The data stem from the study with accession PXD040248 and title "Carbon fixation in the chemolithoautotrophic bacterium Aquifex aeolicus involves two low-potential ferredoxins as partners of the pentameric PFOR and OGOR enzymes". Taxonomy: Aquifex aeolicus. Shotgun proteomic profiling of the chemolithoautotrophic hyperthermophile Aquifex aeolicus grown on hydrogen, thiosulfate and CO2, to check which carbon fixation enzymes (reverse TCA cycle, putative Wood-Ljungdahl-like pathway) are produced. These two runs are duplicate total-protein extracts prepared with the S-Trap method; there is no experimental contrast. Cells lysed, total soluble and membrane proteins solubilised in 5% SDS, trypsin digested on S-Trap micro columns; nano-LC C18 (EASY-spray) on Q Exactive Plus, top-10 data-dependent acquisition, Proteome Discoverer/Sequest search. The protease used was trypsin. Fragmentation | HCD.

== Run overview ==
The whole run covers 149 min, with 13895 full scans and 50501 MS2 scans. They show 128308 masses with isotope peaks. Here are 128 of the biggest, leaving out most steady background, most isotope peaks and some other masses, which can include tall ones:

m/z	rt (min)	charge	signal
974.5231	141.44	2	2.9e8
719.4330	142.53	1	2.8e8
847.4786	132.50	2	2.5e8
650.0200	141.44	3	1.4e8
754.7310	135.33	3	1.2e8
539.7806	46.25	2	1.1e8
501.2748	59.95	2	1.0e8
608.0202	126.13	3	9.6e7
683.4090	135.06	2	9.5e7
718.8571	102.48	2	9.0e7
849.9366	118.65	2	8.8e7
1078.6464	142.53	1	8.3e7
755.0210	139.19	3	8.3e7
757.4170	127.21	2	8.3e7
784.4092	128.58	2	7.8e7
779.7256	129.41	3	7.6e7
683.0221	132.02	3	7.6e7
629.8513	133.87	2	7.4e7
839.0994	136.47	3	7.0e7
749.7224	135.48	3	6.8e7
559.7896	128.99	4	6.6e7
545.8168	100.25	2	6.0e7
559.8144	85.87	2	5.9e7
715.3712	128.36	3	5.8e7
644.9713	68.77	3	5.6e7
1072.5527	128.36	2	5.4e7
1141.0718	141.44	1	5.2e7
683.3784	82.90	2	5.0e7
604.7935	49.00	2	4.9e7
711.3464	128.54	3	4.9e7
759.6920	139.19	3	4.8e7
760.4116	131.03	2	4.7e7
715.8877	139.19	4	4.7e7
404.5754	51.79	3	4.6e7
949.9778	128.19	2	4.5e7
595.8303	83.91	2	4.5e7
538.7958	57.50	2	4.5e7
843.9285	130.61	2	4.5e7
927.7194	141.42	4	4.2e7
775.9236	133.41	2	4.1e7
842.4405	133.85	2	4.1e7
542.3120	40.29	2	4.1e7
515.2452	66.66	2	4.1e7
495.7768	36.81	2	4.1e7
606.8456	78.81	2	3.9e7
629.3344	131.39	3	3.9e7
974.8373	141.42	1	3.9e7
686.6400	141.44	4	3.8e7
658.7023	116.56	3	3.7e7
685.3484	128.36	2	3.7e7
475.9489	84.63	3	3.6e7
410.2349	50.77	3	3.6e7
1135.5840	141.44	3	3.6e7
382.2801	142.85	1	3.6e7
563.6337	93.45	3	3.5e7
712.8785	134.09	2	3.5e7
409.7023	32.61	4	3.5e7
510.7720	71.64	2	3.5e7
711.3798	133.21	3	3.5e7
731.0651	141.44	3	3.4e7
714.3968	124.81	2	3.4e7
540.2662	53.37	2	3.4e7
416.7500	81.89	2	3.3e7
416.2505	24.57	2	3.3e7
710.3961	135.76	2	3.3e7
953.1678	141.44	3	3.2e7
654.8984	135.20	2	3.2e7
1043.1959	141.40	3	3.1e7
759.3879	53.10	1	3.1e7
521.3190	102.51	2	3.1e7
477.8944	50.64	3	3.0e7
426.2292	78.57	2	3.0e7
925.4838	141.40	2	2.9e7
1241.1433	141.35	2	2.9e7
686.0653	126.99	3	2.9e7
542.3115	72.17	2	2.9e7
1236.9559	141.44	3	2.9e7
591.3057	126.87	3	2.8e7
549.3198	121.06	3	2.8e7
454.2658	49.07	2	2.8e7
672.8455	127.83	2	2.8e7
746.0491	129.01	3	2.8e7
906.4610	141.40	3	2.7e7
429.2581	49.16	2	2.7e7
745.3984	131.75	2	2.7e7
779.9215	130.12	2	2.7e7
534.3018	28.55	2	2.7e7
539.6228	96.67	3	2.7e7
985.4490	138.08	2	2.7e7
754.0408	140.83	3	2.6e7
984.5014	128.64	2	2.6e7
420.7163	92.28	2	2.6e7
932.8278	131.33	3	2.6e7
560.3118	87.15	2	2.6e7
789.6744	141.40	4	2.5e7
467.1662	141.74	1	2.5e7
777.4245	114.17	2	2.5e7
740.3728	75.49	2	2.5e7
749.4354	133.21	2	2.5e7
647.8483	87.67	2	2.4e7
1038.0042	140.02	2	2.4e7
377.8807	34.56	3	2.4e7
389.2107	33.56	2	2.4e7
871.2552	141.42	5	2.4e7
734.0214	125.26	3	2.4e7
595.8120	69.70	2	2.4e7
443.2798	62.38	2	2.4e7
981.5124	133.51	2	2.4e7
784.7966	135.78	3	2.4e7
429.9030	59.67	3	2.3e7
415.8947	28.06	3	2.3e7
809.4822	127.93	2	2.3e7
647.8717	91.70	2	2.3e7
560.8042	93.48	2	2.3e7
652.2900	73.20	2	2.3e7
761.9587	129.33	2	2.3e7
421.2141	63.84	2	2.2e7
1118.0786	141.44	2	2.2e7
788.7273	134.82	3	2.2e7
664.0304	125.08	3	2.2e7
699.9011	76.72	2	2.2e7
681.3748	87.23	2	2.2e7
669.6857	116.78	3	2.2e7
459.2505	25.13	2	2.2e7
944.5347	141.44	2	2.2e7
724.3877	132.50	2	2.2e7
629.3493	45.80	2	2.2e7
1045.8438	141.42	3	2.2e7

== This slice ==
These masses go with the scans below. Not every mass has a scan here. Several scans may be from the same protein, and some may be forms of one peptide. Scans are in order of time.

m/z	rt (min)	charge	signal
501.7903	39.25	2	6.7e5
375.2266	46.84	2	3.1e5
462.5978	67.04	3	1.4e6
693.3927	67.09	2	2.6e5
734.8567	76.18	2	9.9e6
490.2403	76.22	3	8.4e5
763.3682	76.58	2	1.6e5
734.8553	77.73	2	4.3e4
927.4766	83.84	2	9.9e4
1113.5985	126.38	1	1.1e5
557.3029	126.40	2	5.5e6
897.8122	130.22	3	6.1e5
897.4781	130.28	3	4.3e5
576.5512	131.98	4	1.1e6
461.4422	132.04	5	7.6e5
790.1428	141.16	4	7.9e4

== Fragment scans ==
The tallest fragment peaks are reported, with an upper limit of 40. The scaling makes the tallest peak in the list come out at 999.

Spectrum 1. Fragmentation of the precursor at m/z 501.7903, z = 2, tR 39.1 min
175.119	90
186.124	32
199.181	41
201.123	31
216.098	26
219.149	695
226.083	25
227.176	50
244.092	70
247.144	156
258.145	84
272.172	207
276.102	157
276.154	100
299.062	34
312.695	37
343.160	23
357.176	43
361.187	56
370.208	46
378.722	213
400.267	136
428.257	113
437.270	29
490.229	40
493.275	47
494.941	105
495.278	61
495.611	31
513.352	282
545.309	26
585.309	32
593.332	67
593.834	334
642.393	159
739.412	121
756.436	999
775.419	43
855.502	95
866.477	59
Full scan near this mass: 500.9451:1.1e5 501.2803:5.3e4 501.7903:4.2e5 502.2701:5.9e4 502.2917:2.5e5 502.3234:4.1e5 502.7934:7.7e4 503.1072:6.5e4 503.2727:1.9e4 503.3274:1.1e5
Peak labels:
175.12  y1
216.10  internal NE-CO
219.15  a2
226.08  internal NE-H2O
244.09  internal NE
247.14  b2
272.17  y2
312.70  y5-H2O++
343.16  internal VNE
357.18  internal NEL
361.19  b3
370.21  y6-NH3++
378.72  y6++
400.27  y3
428.26  y7++
490.23  b4
493.28  precursor-NH3++
513.35  y4
585.31  b5-H2O
642.39  y5
739.41  y6-NH3
756.44  y6
855.50  y7
Suggested sequence: FVNELKPR (confident, 99%)

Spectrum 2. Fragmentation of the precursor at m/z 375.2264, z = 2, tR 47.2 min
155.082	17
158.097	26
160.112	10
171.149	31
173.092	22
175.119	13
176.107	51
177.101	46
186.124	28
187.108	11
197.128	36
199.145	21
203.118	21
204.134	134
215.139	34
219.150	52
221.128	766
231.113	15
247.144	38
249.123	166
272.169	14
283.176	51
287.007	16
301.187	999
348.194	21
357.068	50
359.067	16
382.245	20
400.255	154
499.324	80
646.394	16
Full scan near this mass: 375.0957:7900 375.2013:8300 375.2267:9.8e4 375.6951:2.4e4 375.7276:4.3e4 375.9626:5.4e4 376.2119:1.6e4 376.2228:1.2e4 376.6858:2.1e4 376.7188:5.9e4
Peak labels:
155.08  internal PG
171.15  internal VV-CO
186.12  y2-H2O
187.11  y2-NH3
197.13  internal VP
199.15  internal VV
204.13  y2
219.15  internal FV-CO
221.13  a2
231.11  b2-H2O
247.14  internal FV
249.12  b2
283.18  y3-H2O
301.19  y3
348.19  b3
382.25  y4-H2O
400.26  y4
499.32  y5
646.39  y6
Suggested sequence: TFVVPGK at M+2 (confident, 99%)

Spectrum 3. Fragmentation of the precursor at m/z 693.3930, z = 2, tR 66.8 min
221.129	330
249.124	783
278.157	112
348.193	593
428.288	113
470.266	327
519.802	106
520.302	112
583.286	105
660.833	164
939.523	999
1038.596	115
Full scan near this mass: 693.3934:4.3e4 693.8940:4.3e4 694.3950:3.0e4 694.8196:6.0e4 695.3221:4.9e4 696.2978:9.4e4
Peak labels:
221.13  a2
249.12  b2
348.19  b3
428.29  y4
470.27  y9++
519.80  y10++
520.30  y10++ M+1
583.29  internal PGKNDA
939.52  y9
1038.60  y10
Suggested sequence: TFVVPGKNDAPLK (probable, 90%)

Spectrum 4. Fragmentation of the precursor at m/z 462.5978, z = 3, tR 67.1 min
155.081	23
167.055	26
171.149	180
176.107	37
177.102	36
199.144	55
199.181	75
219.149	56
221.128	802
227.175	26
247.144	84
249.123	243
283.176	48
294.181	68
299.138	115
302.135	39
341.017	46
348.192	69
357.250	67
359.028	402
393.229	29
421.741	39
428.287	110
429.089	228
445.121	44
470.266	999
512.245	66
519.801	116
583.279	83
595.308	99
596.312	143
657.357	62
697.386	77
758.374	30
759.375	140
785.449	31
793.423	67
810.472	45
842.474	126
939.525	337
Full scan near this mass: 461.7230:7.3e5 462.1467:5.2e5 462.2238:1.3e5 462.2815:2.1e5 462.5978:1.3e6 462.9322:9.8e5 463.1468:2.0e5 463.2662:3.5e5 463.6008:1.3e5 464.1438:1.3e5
The same neutral mass as scan 3, at another charge and at about the same time. The peaks in common include scan 3's b2, b3, y4, y9, y9++ and y10++.
Peak labels:
155.08  internal PG
171.15  internal VV-CO
199.14  internal VV
219.15  internal FV-CO
221.13  a2
247.14  internal FV
249.12  b2
283.18  internal PGK
348.19  b3
357.25  y3
393.23  y7++
421.74  y8++
428.29  y4
470.27  y9++
512.25  internal PGKND
519.80  y10++
657.36  y6
785.45  y7
842.47  y8
939.53  y9
Suggested sequence: TFVVPGKNDAPLK (confident, 99%)

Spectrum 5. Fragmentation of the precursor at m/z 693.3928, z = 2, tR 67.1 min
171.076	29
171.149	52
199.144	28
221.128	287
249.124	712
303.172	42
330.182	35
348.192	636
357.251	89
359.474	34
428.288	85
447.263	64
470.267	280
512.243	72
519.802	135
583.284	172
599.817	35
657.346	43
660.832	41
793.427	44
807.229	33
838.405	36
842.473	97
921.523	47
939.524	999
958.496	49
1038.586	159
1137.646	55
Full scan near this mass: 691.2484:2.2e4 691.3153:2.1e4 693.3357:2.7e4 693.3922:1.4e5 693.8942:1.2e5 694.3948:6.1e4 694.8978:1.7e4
Same precursor as scan 3 and at about the same time. The peaks in common include scan 3's b2, b3, y4, y9, y9++, y10 and y10++.
Peak labels:
171.15  internal VV-CO
199.14  internal VV
221.13  a2
249.12  b2
330.18  b3-H2O
348.19  b3
357.25  y3
428.29  y4
447.26  b4
470.27  y9++
512.24  internal PGKND
519.80  y10++
583.28  internal PGKNDA
657.35  y6
842.47  y8
921.52  y9-H2O
939.52  y9
958.50  b9
1038.59  y10
1137.65  y11
Suggested sequence: TFVVPGKNDAPLK (confident, 99%)

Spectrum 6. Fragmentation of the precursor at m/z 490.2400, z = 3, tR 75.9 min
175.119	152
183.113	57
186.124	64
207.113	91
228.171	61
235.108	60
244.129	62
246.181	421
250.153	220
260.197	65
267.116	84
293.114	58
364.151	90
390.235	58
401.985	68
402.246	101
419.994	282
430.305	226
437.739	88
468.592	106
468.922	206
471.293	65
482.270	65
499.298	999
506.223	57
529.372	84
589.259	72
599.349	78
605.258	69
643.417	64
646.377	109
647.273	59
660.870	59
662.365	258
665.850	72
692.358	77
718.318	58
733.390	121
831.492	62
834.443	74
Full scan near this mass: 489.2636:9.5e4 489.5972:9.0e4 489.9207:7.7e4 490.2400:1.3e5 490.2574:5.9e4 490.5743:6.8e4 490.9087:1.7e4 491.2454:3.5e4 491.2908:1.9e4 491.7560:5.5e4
Peak labels:
175.12  y1
207.11  internal AY-CO
235.11  internal AY
250.15  y4++
293.11  internal YE
364.15  internal AYE
402.25  y3
482.27  y4-NH3
499.30  y4
506.22  b5
662.37  y5
733.39  y6
834.44  y7
Suggested sequence: AAYEAETAYPNIR (confident, 99%)

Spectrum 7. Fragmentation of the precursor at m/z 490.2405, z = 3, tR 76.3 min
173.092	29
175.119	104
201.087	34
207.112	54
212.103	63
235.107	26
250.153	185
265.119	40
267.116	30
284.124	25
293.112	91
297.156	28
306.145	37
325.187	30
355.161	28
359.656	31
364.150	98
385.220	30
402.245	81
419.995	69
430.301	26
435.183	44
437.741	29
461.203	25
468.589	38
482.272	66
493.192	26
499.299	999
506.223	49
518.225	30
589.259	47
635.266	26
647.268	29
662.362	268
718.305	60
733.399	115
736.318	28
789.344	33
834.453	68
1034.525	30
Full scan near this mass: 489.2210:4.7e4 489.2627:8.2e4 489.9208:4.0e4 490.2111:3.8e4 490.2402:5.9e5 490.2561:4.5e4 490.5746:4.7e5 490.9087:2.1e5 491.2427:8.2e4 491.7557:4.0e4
Same precursor as scan 6 and at about the same time. Shared peaks include that scan's b5, y1, y3, y4, y4++, y5, y6 and y7.
Peak labels:
173.09  internal TA
175.12  y1
201.09  internal EA
207.11  internal AY-CO
212.10  internal PN
235.11  internal AY
250.15  y4++
265.12  internal YE-CO
293.11  internal YE
306.15  b3
325.19  internal PNI
364.15  internal AYE
385.22  y3-NH3
402.25  y3
435.18  b4
482.27  y4-NH3
493.19  internal YEAE
499.30  y4
506.22  b5
635.27  b6
662.36  y5
718.31  b7-H2O
733.40  y6
736.32  b7
789.34  b8-H2O
834.45  y7
1034.53  y9
Suggested sequence: AAYEAETAYPNIR (confident, 99%)

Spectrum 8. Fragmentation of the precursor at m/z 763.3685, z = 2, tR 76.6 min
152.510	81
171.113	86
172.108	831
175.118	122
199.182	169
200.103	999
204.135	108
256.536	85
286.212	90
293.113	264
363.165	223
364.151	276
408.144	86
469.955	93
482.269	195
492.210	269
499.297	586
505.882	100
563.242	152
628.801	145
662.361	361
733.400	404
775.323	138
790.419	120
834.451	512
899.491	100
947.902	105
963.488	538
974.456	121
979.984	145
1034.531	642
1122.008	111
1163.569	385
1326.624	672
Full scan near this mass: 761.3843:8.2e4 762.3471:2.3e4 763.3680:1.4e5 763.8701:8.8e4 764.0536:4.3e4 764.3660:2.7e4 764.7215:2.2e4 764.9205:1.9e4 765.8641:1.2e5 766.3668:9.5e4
Relative to scan 7, this peptide measures about 57.02 Da heavier. Recurring here: that scan's y1, y4, y5, y6, y7 and y9. Moved by the same mass: scan 7's b3 to 363.17, b4 to 492.21, b5 to 563.24.
Peak labels:
172.11  a2
175.12  y1
200.10  b2
293.11  internal YE
363.17  b3
364.15  internal AYE
482.27  y4-NH3
492.21  b4
499.30  y4
563.24  b5
662.36  y5
733.40  y6
775.32  b7-H2O
834.45  y7
963.49  y8
1034.53  y9
1163.57  y10
1326.62  y11
Suggested sequence: [+57.0215]-AAYEAETAYPNIR (likely, 75%)

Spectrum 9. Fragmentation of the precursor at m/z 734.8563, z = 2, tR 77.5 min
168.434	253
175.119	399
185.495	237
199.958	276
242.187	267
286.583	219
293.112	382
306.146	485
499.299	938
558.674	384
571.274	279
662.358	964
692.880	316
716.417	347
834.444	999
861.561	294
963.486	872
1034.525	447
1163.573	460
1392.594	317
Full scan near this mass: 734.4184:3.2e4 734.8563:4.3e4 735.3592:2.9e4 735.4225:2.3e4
The same neutral mass as scan 6, in a different charge state, but 2 min later. Recurring here: that scan's y1, y4, y5 and y7.
Peak labels:
175.12  y1
293.11  internal YE
306.15  b3
499.30  y4
662.36  y5
834.44  y7
963.49  y8
1034.53  y9
1163.57  y10
Suggested sequence: AAYEAETAYPNIR (confident, 99%)

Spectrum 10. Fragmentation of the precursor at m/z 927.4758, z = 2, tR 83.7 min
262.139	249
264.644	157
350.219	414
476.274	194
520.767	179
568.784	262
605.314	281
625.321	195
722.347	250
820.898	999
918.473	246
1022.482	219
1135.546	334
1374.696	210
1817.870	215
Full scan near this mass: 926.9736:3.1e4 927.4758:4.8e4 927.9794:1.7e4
Peak labels:
262.14  y2
350.22  b3
476.27  y4
605.31  y5
722.35  b6
820.90  y13++
918.47  precursor-NH3++
1022.48  b8
1135.55  b9
1374.70  y11
Suggested sequence: VIHENEHYIIETLDK at M+1 (confident, 99%)

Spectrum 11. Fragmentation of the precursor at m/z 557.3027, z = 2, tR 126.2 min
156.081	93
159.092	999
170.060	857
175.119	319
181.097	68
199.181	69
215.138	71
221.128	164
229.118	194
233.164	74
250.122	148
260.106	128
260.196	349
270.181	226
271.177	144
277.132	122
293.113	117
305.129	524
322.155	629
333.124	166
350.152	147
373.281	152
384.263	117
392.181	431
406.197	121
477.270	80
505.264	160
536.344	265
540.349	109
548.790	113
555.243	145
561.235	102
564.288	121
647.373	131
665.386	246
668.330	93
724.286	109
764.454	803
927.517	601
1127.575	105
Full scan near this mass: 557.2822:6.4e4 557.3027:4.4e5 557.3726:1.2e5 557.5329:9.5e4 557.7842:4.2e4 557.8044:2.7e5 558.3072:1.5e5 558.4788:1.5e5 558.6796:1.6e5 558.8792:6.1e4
Peak labels:
159.09  imm W
229.12  internal VE
260.20  y2
293.11  internal EY
322.16  a2
350.15  b2
373.28  y3
392.18  internal YVE
406.20  internal EYI
505.26  internal VEYI
536.34  y4
548.79  precursor-NH3++
555.24  internal YVEY
647.37  y5-H2O
665.39  y5
764.45  y6
927.52  y7
Suggested sequence: WYVEYILK (confident, 99%)

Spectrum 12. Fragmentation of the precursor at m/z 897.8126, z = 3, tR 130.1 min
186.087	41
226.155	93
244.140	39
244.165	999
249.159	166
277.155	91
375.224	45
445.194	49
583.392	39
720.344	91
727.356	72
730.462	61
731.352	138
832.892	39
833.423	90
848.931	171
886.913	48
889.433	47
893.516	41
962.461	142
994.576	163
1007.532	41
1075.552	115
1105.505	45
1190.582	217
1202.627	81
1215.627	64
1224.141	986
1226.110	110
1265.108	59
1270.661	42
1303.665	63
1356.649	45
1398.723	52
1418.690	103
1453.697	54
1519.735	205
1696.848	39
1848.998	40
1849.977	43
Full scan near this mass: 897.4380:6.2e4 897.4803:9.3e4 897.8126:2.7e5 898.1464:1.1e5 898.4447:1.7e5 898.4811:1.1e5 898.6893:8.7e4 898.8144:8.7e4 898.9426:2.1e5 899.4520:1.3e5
Peak labels:
226.16  y2-H2O
244.17  y2
583.39  b5
730.46  b6
848.93  y15++
893.52  b7
994.58  b8
1202.63  y21-NH3++
1215.63  b21-NH3++
1224.14  b21++
1696.85  y15
1849.00  b16
Suggested sequence: RLVTIFYTPPIGEFVDRTPEDPK at M+1 (probable, 90%)

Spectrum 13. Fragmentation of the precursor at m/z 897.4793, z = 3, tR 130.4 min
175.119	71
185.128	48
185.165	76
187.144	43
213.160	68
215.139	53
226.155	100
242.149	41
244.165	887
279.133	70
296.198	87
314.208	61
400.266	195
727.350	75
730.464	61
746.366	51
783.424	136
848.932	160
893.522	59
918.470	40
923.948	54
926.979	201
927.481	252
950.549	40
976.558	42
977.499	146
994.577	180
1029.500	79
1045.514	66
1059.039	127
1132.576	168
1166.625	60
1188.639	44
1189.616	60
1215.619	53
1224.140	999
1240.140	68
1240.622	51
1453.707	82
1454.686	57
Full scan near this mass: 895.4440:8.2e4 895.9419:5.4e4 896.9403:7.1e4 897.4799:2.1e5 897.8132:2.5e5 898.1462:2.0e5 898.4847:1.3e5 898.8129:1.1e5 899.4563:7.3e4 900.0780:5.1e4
Peak labels:
185.17  internal LV-CO
187.14  internal TI-CO
213.16  internal LV
215.14  internal TI
226.16  y2-H2O
244.17  y2
296.20  internal LVT-H2O
314.21  internal LVT
730.46  b6
848.93  y15++
893.52  b7
976.56  b8-H2O
994.58  b8
1045.51  y18-H2O++
1166.63  b20++
1215.62  b21-NH3++
1224.14  b21++
Suggested sequence: RLVTIFYTPPIGEFVDRTPEDPK (possible, 60%)

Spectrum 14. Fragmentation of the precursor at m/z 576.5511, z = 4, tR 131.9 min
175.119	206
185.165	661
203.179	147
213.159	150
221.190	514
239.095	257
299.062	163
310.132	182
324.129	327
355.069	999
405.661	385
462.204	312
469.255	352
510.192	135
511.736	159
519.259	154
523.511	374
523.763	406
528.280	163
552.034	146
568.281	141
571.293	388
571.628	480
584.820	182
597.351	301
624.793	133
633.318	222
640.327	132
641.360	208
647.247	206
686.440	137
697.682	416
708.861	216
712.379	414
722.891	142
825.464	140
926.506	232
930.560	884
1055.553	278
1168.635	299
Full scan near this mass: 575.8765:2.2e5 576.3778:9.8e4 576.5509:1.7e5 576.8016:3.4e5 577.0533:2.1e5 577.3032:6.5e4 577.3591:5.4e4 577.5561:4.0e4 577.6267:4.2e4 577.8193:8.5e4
Peak labels:
175.12  y1
185.17  a2
213.16  b2
469.26  y3
510.19  internal HENE
511.74  b8++
523.51  y16++++
523.76  y16++++ M+1
528.28  y8++
568.28  b9++
584.82  y9++
597.35  y4
641.36  y10++
697.68  y16+++
712.38  y5
722.89  y11++
825.46  y6
926.51  y7
1055.55  y8
1168.64  y9
Suggested sequence: VIHENEHYIIETLDKFFR (confident, 99%)

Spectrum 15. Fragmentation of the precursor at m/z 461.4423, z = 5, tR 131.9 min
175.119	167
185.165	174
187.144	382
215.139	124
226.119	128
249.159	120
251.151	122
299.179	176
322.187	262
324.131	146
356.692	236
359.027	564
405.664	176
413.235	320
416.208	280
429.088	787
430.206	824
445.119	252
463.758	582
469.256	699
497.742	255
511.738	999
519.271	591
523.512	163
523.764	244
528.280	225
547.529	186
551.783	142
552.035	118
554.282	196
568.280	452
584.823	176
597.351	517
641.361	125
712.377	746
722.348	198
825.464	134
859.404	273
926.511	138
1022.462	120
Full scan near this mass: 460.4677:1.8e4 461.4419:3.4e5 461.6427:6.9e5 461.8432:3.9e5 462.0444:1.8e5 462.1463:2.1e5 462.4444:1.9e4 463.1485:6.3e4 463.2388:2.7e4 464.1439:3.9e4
Same neutral mass as scan 14, in a different charge state and at about the same time. Recurring here: that scan's y3, y4, y5, y6, y7, y8++, y9++ and y10++.
Peak labels:
175.12  y1
185.17  a2
187.14  internal TL-CO
215.14  internal TL
251.15  internal IH
299.18  y4++
322.19  y2
356.69  y5++
413.24  y6++
430.21  b7++
463.76  y7++
469.26  y3
511.74  b8++
519.27  y8-H2O++
528.28  y8++
568.28  b9++
584.82  y9++
597.35  y4
641.36  y10++
712.38  y5
722.35  b6
825.46  y6
859.40  b7
926.51  y7
1022.46  b8
Suggested sequence: VIHENEHYIIETLDKFFR (confident, 99%)

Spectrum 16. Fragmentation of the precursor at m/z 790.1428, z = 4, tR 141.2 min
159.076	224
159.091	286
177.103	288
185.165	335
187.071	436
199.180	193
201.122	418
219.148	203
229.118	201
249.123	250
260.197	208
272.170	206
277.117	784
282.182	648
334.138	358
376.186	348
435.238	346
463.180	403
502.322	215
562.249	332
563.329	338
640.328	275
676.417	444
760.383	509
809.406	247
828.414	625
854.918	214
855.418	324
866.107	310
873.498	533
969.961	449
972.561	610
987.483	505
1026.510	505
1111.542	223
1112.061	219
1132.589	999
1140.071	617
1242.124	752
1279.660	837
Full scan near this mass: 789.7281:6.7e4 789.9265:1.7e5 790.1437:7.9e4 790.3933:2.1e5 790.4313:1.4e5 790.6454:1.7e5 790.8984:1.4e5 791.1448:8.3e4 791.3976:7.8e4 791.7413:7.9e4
Peak labels:
159.08  a2
187.07  b2
201.12  internal EV-CO
229.12  internal EV
249.12  internal EF-CO
272.17  y2
277.12  internal EF
334.14  b3
376.19  internal FEV
435.24  y3
463.18  b4
562.25  b5
563.33  y4
676.42  y5
760.38  y19+++
809.41  y20+++
828.41  y21+++
854.92  y13++
855.42  y13++ M+1
866.11  y22+++
969.96  y15++
987.48  b18-H2O++
1026.51  y16++
1111.54  y18++
1140.07  y19++
1242.12  y21++
Suggested sequence: GEFEVIGFGGLLTEHEFEEDFVLKYPR (confident, 99%)

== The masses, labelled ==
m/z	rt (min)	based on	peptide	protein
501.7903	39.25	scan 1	FVNELKPR	Metallophosphoesterase TT1561-like domain-containing protein (O67769)
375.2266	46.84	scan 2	TFVVPGK at M+2	Metallophosphoesterase TT1561-like domain-containing protein (O67769)
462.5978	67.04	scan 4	TFVVPGKNDAPLK	Metallophosphoesterase TT1561-like domain-containing protein (O67769)
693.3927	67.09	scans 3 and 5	TFVVPGKNDAPLK	Metallophosphoesterase TT1561-like domain-containing protein (O67769)
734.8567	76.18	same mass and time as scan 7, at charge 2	AAYEAETAYPNIR	Metallophosphoesterase TT1561-like domain-containing protein (O67769)
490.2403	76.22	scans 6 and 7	AAYEAETAYPNIR	Metallophosphoesterase TT1561-like domain-containing protein (O67769)
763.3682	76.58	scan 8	[+57.0215]-AAYEAETAYPNIR (uncertain)	Metallophosphoesterase TT1561-like domain-containing protein (O67769), if the peptide is right
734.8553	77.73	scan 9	AAYEAETAYPNIR	Metallophosphoesterase TT1561-like domain-containing protein (O67769)
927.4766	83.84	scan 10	VIHENEHYIIETLDK at M+1	Metallophosphoesterase TT1561-like domain-containing protein (O67769)
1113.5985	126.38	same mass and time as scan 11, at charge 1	WYVEYILK	Metallophosphoesterase TT1561-like domain-containing protein (O67769)
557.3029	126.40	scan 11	WYVEYILK	Metallophosphoesterase TT1561-like domain-containing protein (O67769)
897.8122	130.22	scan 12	RLVTIFYTPPIGEFVDRTPEDPK at M+1	Metallophosphoesterase TT1561-like domain-containing protein (O67769)
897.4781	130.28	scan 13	RLVTIFYTPPIGEFVDRTPEDPK (uncertain)	Metallophosphoesterase TT1561-like domain-containing protein (O67769), if the peptide is right
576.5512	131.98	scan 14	VIHENEHYIIETLDKFFR	Metallophosphoesterase TT1561-like domain-containing protein (O67769)
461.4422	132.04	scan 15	VIHENEHYIIETLDKFFR	Metallophosphoesterase TT1561-like domain-containing protein (O67769)
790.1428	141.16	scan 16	GEFEVIGFGGLLTEHEFEEDFVLKYPR	Metallophosphoesterase TT1561-like domain-containing protein (O67769)

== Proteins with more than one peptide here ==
- Scans 1, 2, 3, 4, 5, 6, 7, 9, 10, 11, 12, 14, 15 and 16: 9 peptides of Metallophosphoesterase TT1561-like domain-containing protein (aq_1956, O67769). These scans cover residues 66-83, 92-104, 109-121 and 132-197 of its 260 residues. Scans 8 and 13 may belong here too.